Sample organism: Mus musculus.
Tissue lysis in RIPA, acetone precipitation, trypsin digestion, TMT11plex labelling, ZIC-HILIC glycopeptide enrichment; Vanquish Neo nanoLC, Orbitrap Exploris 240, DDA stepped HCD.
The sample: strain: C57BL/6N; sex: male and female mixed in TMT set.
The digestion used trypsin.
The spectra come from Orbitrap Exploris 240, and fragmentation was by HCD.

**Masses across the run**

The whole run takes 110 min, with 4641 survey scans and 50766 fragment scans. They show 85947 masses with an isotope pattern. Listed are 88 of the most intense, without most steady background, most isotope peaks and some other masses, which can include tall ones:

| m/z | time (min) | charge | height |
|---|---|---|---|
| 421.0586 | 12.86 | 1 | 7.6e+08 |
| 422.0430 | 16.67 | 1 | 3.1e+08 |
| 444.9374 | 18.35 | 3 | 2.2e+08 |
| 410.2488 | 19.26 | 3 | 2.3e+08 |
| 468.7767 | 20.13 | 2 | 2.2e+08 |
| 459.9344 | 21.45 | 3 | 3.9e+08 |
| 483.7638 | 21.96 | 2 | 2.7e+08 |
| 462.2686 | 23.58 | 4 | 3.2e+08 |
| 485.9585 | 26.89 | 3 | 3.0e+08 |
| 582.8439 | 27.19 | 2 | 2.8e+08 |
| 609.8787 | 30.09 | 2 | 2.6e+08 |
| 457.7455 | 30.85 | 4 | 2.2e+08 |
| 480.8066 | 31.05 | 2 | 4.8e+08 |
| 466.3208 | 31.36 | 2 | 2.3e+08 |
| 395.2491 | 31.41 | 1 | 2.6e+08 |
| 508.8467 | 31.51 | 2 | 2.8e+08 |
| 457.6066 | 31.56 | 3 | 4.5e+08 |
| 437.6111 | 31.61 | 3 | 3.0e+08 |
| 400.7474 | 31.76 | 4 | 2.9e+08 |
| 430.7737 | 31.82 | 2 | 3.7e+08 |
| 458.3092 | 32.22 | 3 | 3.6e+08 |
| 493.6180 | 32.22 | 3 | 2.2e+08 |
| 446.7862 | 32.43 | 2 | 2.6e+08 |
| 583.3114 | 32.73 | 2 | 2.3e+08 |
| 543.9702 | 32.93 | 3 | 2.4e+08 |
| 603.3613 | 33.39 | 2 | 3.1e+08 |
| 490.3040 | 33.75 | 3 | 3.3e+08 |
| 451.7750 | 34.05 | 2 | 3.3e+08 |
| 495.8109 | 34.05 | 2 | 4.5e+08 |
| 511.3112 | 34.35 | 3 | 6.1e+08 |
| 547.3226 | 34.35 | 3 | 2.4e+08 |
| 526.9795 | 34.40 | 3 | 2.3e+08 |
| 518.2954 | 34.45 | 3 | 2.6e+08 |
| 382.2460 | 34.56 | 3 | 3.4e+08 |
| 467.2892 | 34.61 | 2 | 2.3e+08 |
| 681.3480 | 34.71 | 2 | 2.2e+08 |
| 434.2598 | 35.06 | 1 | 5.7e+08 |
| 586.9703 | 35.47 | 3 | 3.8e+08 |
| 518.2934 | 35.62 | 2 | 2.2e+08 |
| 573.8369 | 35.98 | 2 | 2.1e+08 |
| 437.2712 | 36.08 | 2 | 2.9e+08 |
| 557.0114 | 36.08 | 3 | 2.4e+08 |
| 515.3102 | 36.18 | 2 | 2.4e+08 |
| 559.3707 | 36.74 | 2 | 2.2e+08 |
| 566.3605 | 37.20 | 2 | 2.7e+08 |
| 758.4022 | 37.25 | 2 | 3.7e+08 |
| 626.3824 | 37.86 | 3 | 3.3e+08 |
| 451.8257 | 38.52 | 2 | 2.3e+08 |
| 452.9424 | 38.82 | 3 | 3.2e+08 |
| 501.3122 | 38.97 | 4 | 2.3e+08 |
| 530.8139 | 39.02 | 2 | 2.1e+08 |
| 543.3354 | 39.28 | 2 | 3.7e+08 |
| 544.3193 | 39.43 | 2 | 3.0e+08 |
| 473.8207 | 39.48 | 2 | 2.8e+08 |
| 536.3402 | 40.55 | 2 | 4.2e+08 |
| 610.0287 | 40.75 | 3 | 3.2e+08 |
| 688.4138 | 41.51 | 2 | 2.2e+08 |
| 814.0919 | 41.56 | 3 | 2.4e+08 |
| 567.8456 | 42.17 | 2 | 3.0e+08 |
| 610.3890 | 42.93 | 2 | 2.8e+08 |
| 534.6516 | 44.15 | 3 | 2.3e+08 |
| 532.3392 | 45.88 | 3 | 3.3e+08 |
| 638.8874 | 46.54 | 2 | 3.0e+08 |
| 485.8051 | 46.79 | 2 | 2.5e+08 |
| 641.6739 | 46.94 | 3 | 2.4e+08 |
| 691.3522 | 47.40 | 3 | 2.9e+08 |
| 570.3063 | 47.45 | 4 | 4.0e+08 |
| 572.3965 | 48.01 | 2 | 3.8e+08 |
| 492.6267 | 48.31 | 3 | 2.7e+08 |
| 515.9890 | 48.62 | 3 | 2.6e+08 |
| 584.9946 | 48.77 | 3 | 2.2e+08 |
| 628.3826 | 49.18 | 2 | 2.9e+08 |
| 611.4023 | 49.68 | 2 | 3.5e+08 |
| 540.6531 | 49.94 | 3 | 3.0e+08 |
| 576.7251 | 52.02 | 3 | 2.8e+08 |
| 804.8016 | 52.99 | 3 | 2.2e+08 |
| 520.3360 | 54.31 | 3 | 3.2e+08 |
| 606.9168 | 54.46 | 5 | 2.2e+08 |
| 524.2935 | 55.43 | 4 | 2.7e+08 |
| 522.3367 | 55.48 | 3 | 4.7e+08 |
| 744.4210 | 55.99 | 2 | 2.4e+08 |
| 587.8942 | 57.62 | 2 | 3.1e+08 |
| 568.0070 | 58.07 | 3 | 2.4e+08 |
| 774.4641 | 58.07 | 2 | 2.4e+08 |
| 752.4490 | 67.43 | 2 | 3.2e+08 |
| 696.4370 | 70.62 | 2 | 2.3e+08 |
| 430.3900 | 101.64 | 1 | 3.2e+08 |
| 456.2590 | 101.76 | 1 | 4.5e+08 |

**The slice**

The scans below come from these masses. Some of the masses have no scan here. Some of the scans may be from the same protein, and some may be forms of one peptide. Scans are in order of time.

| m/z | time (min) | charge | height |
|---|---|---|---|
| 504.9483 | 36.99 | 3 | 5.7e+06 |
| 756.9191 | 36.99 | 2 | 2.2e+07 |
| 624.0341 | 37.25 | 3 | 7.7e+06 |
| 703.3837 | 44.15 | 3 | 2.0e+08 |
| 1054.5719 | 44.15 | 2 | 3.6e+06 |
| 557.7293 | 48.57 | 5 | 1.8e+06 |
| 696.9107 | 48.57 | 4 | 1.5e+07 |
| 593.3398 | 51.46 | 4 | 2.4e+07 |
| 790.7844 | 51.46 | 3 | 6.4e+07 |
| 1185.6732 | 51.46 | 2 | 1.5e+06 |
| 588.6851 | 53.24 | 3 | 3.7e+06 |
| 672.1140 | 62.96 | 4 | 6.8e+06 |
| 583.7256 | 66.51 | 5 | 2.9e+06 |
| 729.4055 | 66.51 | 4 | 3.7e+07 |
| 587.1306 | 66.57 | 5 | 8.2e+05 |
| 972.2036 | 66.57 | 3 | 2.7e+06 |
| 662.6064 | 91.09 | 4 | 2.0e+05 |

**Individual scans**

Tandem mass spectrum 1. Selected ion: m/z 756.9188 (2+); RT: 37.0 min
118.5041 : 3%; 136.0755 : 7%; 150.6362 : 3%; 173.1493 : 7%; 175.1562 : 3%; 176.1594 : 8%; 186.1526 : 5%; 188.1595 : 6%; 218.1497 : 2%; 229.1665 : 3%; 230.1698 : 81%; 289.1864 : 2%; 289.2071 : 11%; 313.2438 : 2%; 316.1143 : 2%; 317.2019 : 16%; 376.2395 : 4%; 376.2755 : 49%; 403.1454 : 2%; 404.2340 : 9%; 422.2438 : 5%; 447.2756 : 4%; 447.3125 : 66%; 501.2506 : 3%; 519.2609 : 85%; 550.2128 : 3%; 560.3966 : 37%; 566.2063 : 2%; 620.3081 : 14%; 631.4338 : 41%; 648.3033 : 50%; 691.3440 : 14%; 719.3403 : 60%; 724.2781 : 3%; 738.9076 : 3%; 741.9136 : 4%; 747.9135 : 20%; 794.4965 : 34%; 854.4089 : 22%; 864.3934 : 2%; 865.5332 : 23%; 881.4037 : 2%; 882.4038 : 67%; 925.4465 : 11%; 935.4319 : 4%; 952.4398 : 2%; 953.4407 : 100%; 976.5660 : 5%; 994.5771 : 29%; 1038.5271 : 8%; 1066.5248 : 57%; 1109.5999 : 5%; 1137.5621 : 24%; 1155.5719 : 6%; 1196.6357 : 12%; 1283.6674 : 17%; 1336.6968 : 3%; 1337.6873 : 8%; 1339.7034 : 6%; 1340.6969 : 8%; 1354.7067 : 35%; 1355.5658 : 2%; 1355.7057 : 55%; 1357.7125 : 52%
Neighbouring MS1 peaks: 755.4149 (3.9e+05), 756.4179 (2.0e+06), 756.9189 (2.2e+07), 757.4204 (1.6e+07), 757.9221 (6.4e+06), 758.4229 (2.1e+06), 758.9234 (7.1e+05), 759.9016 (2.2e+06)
Fragment annotation:
953.4407	b7
519.2609	b3
230.1698	tag ion
882.4038	b6
447.3125	y2
719.3403	b5
1066.5248	b8
648.3033	b4
376.2755	y1
631.4338	y4
560.3966	y3
794.4965	y5
994.5771	y7
1137.5621	b9
865.5332	y6
854.4089	a6
747.9135	p-H2O++
317.2019	b1
691.3440	a5
620.3081	a4
1196.6357	y9
289.2071	a1
925.4465	a7
404.2340	b2
1038.5271	a8
136.0755	imm Y
976.5660	y7-H2O
1109.5999	y8
376.2395	a2
935.4319	b7-H2O
501.2506	b3-H2O
864.3934	b6-H2O
403.1454	SDEA internal
316.1143	DEA internal
Rank 1: (+229.16)-SSDEAYAIAK(+229.16) - confident
Source protein: Succinate--CoA ligase [ADP-forming] subunit beta, mitochondrial (Sucla2, Q9Z2I9)

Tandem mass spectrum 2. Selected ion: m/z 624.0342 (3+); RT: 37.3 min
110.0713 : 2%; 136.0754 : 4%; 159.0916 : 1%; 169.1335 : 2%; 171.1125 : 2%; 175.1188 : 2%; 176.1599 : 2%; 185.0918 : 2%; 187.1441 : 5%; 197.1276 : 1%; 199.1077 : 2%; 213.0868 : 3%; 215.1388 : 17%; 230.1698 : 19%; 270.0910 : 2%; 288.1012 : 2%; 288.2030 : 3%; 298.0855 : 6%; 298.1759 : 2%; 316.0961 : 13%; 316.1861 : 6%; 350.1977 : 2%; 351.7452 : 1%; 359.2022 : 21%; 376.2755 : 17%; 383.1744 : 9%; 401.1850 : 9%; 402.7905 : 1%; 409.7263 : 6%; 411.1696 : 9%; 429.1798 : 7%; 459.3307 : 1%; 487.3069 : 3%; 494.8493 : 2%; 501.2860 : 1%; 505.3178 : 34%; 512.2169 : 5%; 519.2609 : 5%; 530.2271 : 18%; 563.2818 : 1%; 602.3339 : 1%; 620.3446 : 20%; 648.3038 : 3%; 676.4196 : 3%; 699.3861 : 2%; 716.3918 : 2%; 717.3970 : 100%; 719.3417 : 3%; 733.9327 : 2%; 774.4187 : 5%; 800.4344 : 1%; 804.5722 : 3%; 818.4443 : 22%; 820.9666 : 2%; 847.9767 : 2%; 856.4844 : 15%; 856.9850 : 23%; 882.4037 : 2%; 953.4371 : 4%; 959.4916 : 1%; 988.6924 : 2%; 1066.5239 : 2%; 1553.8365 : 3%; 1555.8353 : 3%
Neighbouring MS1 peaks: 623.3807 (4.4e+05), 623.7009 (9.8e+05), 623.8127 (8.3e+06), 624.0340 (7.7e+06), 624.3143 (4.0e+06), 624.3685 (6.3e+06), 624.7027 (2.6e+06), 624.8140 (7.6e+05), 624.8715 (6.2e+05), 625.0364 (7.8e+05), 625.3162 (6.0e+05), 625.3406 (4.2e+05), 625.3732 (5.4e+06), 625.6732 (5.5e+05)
Relative to scan 1, this peptide measures about 357.26 Da heavier. Shared peaks include that scan's b3, b4, b5, b6, b7, b8 and y1. Shifted by that mass: that scan's y2 to 804.5722 (y3 here), y4 to 988.6924 (y5 here).
Fragment annotation:
230.1698	tag ion
376.2755	y1
519.2609	b3
136.0754	imm Y
953.4371	b7
676.4196	y8++
719.3417	b5
648.3038	b4
804.5722	y3
988.6924	y5
494.8493	y5++
1066.5239	b8
882.4037	b6
733.9327	y9++
402.7905	y3++
459.3307	y4++
Rank 1: (+229.16)-SSDEAYAIAK(+229.16)K(+229.16) - probable
Source protein: Succinate--CoA ligase [ADP-forming] subunit beta, mitochondrial (Sucla2, Q9Z2I9)

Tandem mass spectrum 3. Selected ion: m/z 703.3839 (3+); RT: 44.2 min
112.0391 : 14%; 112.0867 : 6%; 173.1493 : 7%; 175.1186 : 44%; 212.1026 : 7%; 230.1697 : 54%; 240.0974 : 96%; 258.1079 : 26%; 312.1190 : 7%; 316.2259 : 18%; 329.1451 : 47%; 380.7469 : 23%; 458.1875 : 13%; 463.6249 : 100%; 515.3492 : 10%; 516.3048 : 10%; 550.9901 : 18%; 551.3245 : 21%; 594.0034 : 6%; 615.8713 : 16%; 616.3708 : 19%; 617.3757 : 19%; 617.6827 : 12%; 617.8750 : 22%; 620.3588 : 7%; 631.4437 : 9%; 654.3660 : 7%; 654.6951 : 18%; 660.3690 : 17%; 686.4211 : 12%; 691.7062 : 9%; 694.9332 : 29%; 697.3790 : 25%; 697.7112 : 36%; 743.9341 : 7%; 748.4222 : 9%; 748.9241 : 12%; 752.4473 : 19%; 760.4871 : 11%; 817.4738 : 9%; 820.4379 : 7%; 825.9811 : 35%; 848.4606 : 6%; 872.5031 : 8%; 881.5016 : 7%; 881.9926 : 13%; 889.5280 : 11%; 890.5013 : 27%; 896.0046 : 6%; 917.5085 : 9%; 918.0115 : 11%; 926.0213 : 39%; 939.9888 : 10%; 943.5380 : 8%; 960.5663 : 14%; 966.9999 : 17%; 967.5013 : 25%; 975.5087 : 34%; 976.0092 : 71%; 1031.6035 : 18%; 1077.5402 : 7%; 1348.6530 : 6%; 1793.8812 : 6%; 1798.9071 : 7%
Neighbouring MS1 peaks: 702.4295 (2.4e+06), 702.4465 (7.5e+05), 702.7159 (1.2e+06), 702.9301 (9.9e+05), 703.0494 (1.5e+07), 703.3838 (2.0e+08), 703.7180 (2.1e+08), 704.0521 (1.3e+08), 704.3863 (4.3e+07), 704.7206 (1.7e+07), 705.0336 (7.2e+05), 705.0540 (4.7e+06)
Fragment annotation:
240.0974	b2-H2O
230.1697	tag ion
329.1451	b3
175.1186	y1
926.0213	y12++
697.7112	p-NH3+++
825.9811	y10++
694.9332	y8++
890.5013	y11++
258.1079	b2
697.3790	p-H2O+++
380.7469	y4++
752.4473	y9++
1031.6035	y7
316.2259	y3++
660.3690	y13+++
960.5663	y6
458.1875	b4
881.9926	y11-NH3++
617.6827	y12+++
686.4211	y8-NH3++
760.4871	y4
889.5280	y5
918.0115	y12-NH3++ M+1
515.3492	y2-NH3
516.3048	y7++
631.4437	y3
817.4738	y10-NH3++
917.5085	y12-NH3++
872.5031	y5-NH3
943.5380	y6-NH3
743.9341	y9-NH3++
620.3588	FDK(+229.16) internal
1077.5402	b7
312.1190	b3-NH3
881.5016	y11-H2O++
1348.6530	b10
112.0867	imm R-NH3
594.0034	y11+++
Rank 1: (+42.01)-SQAEFDK(+229.16)AAEEVK(+229.16)R - confident
Source protein: Acyl-CoA-binding protein (Dbi, P31786)

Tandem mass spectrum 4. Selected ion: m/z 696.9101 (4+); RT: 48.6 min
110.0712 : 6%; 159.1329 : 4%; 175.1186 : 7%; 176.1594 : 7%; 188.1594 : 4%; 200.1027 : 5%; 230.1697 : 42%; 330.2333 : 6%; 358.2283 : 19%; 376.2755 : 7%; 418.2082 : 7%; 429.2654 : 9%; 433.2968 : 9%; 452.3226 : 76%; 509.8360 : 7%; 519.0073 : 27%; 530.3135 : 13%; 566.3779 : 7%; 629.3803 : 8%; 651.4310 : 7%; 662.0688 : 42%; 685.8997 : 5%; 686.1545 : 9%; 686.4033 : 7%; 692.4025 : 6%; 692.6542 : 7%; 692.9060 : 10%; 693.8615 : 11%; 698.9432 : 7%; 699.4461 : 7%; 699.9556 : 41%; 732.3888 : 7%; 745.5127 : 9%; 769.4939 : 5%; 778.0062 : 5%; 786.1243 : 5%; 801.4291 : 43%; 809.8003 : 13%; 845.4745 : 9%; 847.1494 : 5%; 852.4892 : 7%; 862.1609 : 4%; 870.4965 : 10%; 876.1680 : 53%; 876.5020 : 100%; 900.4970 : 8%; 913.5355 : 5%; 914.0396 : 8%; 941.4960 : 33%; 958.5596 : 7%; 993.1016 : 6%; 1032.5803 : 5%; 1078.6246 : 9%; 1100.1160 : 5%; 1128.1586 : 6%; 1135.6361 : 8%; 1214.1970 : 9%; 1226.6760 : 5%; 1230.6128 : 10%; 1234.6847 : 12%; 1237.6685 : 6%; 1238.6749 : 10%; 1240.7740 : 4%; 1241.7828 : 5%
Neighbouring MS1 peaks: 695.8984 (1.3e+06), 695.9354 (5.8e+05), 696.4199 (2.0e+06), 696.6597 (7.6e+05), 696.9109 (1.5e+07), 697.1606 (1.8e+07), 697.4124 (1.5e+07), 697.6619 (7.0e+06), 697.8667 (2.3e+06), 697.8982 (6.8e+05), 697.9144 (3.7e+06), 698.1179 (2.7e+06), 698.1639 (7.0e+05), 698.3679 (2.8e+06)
Fragment annotation:
452.3226	y4++
801.4291	b6
230.1697	tag ion
662.0688	y14+++
699.9556	y9++
941.4960	b16++
519.0073	y10+++
358.2283	b1
530.3135	b3
809.8003	y19+++
693.8615	b11++
1230.6128	b10
692.9060	p-NH3++++ M+1
1078.6246	y16++
429.2654	b2
1214.1970	y19++
433.2968	y2
629.3803	b4
900.4970	b7
509.8360	y5++
692.6542	p-NH3++++
566.3779	y6++
651.4310	y8++
376.2755	y1
686.4033	b5
692.4025	p-H2O++++
1128.1586	y17++
330.2333	a1
786.1243	y18+++
769.4939	y10-NH3++
778.0062	y10++
Rank 1: (+229.16)-QATVGDVNTDRPGLLDLK(+229.16)GK(+229.16) - confident
Source protein: Acyl-CoA-binding protein (Dbi, P31786)

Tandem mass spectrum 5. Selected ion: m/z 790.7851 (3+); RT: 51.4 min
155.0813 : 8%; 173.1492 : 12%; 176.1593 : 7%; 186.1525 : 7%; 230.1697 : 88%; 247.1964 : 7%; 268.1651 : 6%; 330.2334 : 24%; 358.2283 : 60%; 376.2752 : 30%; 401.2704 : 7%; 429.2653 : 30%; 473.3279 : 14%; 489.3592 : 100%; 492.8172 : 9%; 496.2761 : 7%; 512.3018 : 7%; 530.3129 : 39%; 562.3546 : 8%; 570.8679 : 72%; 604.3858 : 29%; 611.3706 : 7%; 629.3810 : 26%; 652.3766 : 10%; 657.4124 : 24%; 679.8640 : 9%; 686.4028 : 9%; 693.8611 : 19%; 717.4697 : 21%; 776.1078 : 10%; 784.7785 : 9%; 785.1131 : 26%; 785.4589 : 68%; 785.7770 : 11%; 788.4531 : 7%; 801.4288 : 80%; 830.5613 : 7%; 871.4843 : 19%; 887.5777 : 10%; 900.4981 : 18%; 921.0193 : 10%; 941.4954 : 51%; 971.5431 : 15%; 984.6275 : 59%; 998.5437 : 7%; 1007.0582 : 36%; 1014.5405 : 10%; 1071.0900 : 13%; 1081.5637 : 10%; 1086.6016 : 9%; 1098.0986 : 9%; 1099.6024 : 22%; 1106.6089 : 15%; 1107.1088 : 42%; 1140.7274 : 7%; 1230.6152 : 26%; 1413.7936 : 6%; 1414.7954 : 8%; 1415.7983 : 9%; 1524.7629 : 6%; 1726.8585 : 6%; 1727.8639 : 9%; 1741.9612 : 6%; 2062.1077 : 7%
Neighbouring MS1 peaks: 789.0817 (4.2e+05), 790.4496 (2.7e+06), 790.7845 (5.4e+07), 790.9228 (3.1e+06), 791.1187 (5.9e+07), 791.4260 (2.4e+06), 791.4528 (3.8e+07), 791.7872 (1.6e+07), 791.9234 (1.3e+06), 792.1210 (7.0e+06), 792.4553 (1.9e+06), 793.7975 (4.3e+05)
Against scan 4, the neutral mass is about 414.28 Da lighter. The peaks in common include scan 4's b4, b5, b6, b7, b10, b11++, b16++ and y1. Shifted by that mass, divided by the ion's charge: that scan's y9++ to 492.8172 (y7++ here), y10++ to 570.8679 (y8++ here), y16++ to 871.4843 (y14++ here), y17++ to 921.0193 (y15++ here), y19++ to 1007.0582 (y17++ here).
Fragment annotation:
489.3592	y2
230.1697	tag ion
801.4288	b6
570.8679	y8++
785.4589	y12++
358.2283	b1
984.6275	y7
941.4954	b16++
530.3129	b3
1007.0582	y17++
376.2752	y1
429.2653	b2
604.3858	y3
785.1131	p-NH3+++
629.3810	b4
1230.6152	b10
330.2334	a1
717.4697	y4
871.4843	y14++
693.8611	b11++
900.4981	b7
971.5431	y16++
921.0193	y15++
1014.5405	b8
887.5777	y6
686.4028	b5
492.8172	y7++
784.7785	p-H2O+++
562.3546	y8-NH3++
155.0813	PG internal
611.3706	b4-H2O
401.2704	a2
1140.7274	y8
998.5437	y17-NH3++
512.3018	b3-H2O
496.2761	PGLLD internal
830.5613	y5
1741.9612	y14
268.1651	PGL internal
Rank 1: (+229.16)-QATVGDVNTDRPGLLDLK(+229.16) - confident
Source protein: Acyl-CoA-binding protein (Dbi, P31786)

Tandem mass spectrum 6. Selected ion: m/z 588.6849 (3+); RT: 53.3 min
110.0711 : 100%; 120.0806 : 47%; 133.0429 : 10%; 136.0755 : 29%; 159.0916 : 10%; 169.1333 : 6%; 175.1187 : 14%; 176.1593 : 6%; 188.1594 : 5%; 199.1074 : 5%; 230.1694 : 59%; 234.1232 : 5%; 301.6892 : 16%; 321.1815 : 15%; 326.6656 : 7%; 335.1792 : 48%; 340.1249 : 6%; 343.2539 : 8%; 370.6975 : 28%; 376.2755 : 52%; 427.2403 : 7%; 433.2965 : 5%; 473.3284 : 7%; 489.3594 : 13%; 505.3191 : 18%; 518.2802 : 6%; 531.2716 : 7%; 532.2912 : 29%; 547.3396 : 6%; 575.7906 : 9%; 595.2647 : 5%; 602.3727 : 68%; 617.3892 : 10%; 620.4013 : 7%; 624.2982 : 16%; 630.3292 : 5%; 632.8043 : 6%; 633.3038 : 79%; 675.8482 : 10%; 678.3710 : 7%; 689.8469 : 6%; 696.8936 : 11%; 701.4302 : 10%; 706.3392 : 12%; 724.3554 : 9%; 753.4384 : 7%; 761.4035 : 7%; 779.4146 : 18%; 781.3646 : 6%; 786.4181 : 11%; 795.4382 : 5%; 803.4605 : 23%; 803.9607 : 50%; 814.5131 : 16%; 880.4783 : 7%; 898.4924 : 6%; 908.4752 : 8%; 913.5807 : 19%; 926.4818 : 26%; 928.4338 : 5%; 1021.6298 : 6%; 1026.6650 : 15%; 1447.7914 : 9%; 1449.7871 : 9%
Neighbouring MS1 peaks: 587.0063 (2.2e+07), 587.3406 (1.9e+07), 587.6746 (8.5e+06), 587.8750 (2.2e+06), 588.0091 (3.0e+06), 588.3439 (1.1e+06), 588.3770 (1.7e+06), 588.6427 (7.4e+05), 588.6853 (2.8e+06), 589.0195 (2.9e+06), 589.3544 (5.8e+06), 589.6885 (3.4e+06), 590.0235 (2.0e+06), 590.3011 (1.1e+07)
Fragment annotation:
230.1694	tag ion
376.2755	y1
489.3594	y2
159.0916	imm W
617.3892	y6++
531.2716	b2
Rank 1: (+229.16)-WDSWNK(+229.16)LK(+229.16) - unlikely
Source protein: Acyl-CoA-binding protein (Dbi, P31786), if the peptide is right

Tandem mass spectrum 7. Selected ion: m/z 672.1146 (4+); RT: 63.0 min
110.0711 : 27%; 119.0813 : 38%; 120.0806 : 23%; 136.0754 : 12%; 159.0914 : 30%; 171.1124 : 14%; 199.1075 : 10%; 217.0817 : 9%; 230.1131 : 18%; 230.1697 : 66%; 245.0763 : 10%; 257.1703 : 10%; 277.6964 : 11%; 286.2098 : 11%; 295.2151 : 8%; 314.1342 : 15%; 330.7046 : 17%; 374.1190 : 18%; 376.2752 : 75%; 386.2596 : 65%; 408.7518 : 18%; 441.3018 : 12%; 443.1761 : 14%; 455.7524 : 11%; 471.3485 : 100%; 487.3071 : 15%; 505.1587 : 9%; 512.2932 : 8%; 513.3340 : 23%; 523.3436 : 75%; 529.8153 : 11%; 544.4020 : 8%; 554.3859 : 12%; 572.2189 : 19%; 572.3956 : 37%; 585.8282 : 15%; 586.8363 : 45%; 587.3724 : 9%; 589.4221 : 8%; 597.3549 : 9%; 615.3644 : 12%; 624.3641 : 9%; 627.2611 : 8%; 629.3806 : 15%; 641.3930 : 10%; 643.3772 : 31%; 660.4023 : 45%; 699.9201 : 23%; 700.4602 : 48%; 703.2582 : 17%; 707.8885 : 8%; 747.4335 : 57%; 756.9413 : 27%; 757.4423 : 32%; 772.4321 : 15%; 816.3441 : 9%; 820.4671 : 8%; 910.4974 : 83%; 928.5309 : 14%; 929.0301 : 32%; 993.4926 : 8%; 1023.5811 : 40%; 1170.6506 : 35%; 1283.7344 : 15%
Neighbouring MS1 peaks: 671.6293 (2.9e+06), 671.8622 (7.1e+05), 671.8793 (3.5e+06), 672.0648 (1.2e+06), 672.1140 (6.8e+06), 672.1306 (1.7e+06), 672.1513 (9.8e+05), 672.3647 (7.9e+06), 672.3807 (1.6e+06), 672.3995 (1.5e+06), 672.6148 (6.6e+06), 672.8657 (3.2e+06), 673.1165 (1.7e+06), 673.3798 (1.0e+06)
Fragment annotation:
471.3485	b2
910.4974	y5
376.2752	y1
523.3436	y2
230.1697	tag ion
747.4335	y4
700.4602	b4
660.4023	y3
1023.5811	y6
572.3956	b3
1170.6506	y7
643.3772	y3-NH3
110.0711	imm H
120.0806	imm F
572.2189	PTDEE internal
374.1190	DEE internal
230.1131	TQ internal
330.7046	y3++
703.2582	PTDEEM internal
314.1342	PTD internal
1283.7344	y8
585.8282	y7++
443.1761	PTDE internal
171.1124	PT-CO internal
136.0754	imm Y
554.3859	b3-H2O
277.6964	b3-H2O++
455.7524	y5++
245.0763	DE internal
199.1075	PT internal
217.0817	TD internal
505.1587	DEEM internal
587.3724	K(+229.16)TQ internal
544.4020	a3
707.8885	y9++
993.4926	y14++
512.2932	y6++
Rank 1: LK(+229.16)TQPTDEEMLFIYSHFK(+229.16) - confident
Source protein: Acyl-CoA-binding protein (Dbi, P31786)

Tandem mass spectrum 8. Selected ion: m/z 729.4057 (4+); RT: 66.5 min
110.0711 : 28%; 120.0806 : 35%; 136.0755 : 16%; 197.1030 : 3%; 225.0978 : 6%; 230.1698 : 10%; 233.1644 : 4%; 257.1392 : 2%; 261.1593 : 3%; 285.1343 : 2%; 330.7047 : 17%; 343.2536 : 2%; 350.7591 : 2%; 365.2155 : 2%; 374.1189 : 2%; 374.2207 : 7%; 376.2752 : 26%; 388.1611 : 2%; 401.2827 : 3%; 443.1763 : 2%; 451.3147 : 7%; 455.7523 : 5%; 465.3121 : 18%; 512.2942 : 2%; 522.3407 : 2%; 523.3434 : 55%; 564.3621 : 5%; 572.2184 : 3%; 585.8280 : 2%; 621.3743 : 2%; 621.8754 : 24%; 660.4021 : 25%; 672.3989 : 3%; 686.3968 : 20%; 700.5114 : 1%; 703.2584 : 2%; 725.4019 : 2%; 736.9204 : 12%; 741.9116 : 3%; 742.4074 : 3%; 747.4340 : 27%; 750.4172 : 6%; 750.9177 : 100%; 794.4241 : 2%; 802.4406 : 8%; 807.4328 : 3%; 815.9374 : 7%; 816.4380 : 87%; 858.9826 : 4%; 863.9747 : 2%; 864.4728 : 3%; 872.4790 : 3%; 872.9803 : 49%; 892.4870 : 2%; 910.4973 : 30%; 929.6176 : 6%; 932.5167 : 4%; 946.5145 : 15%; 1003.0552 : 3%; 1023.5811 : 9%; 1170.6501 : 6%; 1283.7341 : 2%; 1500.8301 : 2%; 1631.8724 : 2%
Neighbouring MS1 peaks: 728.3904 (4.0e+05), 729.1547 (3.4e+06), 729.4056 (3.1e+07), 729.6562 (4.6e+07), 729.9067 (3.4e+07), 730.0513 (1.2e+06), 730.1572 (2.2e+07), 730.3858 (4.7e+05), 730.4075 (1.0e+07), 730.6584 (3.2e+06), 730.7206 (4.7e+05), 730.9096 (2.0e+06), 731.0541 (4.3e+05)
Compared with scan 7, this peptide measures about 229.16 Da heavier. Shared peaks include that scan's y4, y5, y5++, y6, y6++, y7, y7++ and y8. Shifted by that mass: scan 7's b2 to 700.5114, b4 to 929.6176.
Fragment annotation:
750.9177	b9++
816.4380	b10++
523.3434	y2
872.9803	b11++
120.0806	imm F
910.4973	y5
110.0711	imm H
747.4340	y4
376.2752	y1
660.4021	y3
621.8754	b7++
686.3968	b8++
465.3121	b4++
330.7047	y3++
136.0755	imm Y
946.5145	b12++
230.1698	tag ion
1023.5811	y6
374.2207	y4++
1170.6501	y7
929.6176	b4
225.0978	SH internal
564.3621	b6++
455.7523	y5++
233.1644	LF-CO internal
572.2184	PTDEE internal
261.1593	LF internal
807.4328	b10-H2O++
401.2827	b3++
742.4074	b9-NH3++
1003.0552	b13++
741.9116	b9-H2O++
197.1030	SH-CO internal
864.4728	b11-NH3++
512.2942	y6++
585.8280	y7++
443.1763	PTDE internal
892.4870	y5-H2O
343.2536	b1
285.1343	HF internal
703.2584	PTDEEM internal
1500.8301	b9
1283.7341	y8
350.7591	b2++
374.1189	DEE internal
365.2155	y4-H2O++
863.9747	b11-H2O++
388.1611	YSH internal
257.1392	HF-CO internal
1631.8724	b10
700.5114	b2
Rank 1: (+229.16)-LK(+229.16)TQPTDEEMLFIYSHFK(+229.16) - confident
Source protein: Acyl-CoA-binding protein (Dbi, P31786)

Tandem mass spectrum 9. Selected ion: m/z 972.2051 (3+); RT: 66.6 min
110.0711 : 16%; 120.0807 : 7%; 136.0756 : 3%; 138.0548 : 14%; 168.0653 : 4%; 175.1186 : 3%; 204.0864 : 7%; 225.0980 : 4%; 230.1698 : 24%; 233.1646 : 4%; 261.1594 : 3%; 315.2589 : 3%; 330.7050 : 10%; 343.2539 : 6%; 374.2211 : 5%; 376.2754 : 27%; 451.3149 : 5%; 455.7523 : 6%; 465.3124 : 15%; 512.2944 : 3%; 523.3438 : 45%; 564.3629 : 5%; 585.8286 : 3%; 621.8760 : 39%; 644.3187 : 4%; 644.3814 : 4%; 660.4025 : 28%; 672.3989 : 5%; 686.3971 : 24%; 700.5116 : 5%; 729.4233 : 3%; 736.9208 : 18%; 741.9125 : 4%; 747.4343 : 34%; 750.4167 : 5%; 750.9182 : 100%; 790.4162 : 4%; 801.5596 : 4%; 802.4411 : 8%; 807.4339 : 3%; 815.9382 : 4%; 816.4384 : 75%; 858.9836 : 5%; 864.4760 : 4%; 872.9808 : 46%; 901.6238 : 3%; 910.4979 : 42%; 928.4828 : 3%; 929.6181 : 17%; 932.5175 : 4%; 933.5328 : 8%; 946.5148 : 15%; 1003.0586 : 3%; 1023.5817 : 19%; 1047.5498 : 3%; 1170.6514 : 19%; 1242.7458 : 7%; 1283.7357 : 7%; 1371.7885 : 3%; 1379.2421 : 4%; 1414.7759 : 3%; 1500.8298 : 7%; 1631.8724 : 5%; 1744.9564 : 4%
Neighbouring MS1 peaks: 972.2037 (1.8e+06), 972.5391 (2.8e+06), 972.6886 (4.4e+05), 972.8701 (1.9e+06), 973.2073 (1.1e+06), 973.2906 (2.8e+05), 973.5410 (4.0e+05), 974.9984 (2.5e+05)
Same neutral mass as scan 8, in a different charge state and at about the same time. The peaks in common include scan 8's y4++, y5, y5++, y6, y6++, y7, y7++ and y8.
Fragment annotation:
750.9182	b9++
816.4384	b10++
872.9808	b11++
523.3438	y2
910.4979	y5
621.8760	b7++
747.4343	y4
660.4025	y3
376.2754	y1
230.1698	tag ion
686.3971	b8++
1023.5817	y6
1170.6514	y7
929.6181	b4
110.0711	imm H
465.3124	b4++
946.5148	b12++
330.7050	y3++
120.0807	imm F
1242.7458	b7
1283.7357	y8
1500.8298	b9
455.7523	y5++
343.2539	b1
1631.8724	b10
700.5116	b2
374.2211	y4++
564.3629	b6++
233.1646	LF-CO internal
225.0980	SH internal
801.5596	b3
1744.9564	b11
741.9125	b9-H2O++
261.1594	LF internal
585.8286	y7++
807.4339	b10-H2O++
1414.7759	y9
901.6238	a4
1003.0586	b13++
729.4233	y4-H2O
512.2944	y6++
315.2589	a1
136.0756	imm Y
1371.7885	b8
Rank 1: (+229.16)-LK(+229.16)TQPTDEEMLFIYSHFK(+229.16) - confident
Source protein: Acyl-CoA-binding protein (Dbi, P31786)

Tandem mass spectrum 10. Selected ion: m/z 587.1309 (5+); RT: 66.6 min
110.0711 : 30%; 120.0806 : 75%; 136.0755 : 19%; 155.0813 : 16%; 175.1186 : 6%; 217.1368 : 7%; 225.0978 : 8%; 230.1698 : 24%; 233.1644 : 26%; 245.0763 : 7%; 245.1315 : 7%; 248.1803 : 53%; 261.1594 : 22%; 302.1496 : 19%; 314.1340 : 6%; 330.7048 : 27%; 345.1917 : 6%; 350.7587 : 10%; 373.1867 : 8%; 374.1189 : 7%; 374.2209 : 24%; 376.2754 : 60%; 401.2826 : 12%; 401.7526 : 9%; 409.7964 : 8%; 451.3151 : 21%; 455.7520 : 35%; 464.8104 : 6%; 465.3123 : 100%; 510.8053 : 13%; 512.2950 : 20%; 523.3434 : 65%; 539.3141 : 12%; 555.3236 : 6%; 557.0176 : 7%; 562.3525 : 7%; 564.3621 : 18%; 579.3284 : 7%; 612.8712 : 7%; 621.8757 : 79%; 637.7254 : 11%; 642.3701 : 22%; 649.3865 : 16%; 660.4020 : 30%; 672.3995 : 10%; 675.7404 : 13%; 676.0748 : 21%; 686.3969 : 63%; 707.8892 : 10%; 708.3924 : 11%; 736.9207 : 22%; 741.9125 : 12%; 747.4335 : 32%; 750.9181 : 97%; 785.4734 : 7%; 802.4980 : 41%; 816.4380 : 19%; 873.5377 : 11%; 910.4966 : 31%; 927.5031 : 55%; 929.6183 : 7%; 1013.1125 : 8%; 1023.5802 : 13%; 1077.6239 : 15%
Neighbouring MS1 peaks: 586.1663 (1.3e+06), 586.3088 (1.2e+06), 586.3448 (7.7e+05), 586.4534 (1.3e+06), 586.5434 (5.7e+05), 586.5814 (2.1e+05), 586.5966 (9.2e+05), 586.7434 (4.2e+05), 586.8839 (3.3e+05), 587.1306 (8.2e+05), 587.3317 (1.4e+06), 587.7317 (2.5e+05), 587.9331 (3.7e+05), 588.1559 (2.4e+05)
Fragment annotation:
465.3123	b4++
750.9181	b9++
621.8757	b7++
120.0806	imm F
523.3434	y2
686.3969	b8++
376.2754	y1
455.7520	y5++
747.4335	y4
910.4966	y5
660.4020	y3
110.0711	imm H
330.7048	y3++
233.1644	LF-CO internal
230.1698	tag ion
374.2209	y4++
642.3701	y8++
261.1594	LF internal
512.2950	y6++
136.0755	imm Y
564.3621	b6++
1023.5802	y6
401.2826	b3++
741.9125	b9-H2O++
350.7587	b2++
225.0978	SH internal
245.0763	DE internal
612.8712	b7-H2O++
374.1189	DEE internal
929.6183	b4
314.1340	PTD internal
Rank 1: (+229.16)-LK(+229.16)TQPTDEEM(+15.99)LFIYSHFK(+229.16) isolated at M+1 - probable
Source protein: Acyl-CoA-binding protein (Dbi, P31786)

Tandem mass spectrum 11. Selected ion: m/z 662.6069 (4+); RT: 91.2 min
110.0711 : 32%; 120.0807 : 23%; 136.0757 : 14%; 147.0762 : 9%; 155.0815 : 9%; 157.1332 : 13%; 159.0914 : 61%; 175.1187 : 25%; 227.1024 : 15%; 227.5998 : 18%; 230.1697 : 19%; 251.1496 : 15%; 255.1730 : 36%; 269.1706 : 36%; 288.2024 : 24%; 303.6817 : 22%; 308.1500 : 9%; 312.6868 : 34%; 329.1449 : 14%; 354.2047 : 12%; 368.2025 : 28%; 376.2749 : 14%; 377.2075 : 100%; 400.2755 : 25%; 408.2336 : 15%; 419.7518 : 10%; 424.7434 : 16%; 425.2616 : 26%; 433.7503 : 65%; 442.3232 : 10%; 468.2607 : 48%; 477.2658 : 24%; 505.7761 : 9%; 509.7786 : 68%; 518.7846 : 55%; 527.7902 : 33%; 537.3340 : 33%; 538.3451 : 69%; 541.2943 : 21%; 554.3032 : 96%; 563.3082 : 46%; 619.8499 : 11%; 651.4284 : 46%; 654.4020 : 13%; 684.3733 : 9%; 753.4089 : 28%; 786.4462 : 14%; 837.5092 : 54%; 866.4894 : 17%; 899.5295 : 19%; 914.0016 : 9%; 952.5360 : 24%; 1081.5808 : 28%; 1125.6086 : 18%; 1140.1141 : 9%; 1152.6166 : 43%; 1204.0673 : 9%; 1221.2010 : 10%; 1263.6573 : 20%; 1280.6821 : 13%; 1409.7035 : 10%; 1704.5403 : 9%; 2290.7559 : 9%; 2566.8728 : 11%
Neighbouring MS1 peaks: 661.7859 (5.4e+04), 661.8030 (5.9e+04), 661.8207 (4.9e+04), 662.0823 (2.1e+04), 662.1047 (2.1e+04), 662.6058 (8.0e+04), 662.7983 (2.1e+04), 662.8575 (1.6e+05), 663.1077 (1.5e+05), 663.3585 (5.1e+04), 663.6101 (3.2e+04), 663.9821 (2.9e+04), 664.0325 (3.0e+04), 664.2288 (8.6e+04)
Fragment annotation:
377.2075	b5++
554.3032	b9-H2O++
538.3451	y4
433.7503	b6++
159.0914	imm W
518.7846	b8-H2O++
837.5092	y6
468.2607	b7-H2O++
563.3082	b9++
651.4284	y5
1152.6166	y9
269.1706	b3++
312.6868	b4++
537.3340	b3
527.7902	b8++
110.0711	imm H
368.2025	b5-H2O++
1081.5808	y8
753.4089	b5
425.2616	y3
400.2755	b2
175.1187	y1
952.5360	y7
288.2024	y2
477.2658	b7++
303.6817	b4-H2O++
541.2943	y8++
1263.6573	y10-NH3
230.1697	tag ion
1125.6086	b9
866.4894	b6
424.7434	b6-H2O++
251.1496	LH internal
408.2336	y3-NH3
329.1449	EQA internal
1280.6821	y10
619.8499	b10++
1409.7035	y11
684.3733	b11++
Rank 1: (+229.16)-LGHSELSTALEQAEDWLLHLR - confident
Source protein: Dysferlin (Dysf, Q9ESD7)

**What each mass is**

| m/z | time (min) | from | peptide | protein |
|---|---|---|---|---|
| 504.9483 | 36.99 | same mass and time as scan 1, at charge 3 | (+229.16)-SSDEAYAIAK(+229.16) | Sucla2 |
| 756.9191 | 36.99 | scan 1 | (+229.16)-SSDEAYAIAK(+229.16) | Sucla2 |
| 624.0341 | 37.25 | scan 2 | (+229.16)-SSDEAYAIAK(+229.16)K(+229.16) | Sucla2 |
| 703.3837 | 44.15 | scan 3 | (+42.01)-SQAEFDK(+229.16)AAEEVK(+229.16)R | Dbi |
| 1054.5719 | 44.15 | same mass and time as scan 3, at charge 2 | (+42.01)-SQAEFDK(+229.16)AAEEVK(+229.16)R | Dbi |
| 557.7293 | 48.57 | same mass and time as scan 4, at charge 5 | (+229.16)-QATVGDVNTDRPGLLDLK(+229.16)GK(+229.16) | Dbi |
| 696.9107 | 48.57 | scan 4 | (+229.16)-QATVGDVNTDRPGLLDLK(+229.16)GK(+229.16) | Dbi |
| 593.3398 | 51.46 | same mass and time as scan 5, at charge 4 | (+229.16)-QATVGDVNTDRPGLLDLK(+229.16) | Dbi |
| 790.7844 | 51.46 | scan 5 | (+229.16)-QATVGDVNTDRPGLLDLK(+229.16) | Dbi |
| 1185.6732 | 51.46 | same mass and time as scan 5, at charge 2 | (+229.16)-QATVGDVNTDRPGLLDLK(+229.16) | Dbi |
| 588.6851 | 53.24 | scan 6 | (+229.16)-WDSWNK(+229.16)LK(+229.16) (only a guess) | Dbi, if the peptide is right |
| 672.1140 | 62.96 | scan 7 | LK(+229.16)TQPTDEEMLFIYSHFK(+229.16) | Dbi |
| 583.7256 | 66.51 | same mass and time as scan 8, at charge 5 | (+229.16)-LK(+229.16)TQPTDEEMLFIYSHFK(+229.16) | Dbi |
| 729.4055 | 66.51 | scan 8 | (+229.16)-LK(+229.16)TQPTDEEMLFIYSHFK(+229.16) | Dbi |
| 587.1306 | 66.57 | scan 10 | (+229.16)-LK(+229.16)TQPTDEEM(+15.99)LFIYSHFK(+229.16) isolated at M+1 | Dbi |
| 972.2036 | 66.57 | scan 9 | (+229.16)-LK(+229.16)TQPTDEEMLFIYSHFK(+229.16) | Dbi |
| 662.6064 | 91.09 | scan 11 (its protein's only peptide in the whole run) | (+229.16)-LGHSELSTALEQAEDWLLHLR | Dysf (rests on one peptide) |

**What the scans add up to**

- Scans 1 and 2: 2 peptides of Succinate--CoA ligase [ADP-forming] subunit beta, mitochondrial (Sucla2, Q9Z2I9). These scans cover residues 79-89 of its 463 residues.
- Scans 3, 4, 5, 7, 8, 9 and 10: 4 peptides of Acyl-CoA-binding protein (Dbi, P31786). These scans cover residues 2-53 of its 87 residues. Scan 6 may belong here too.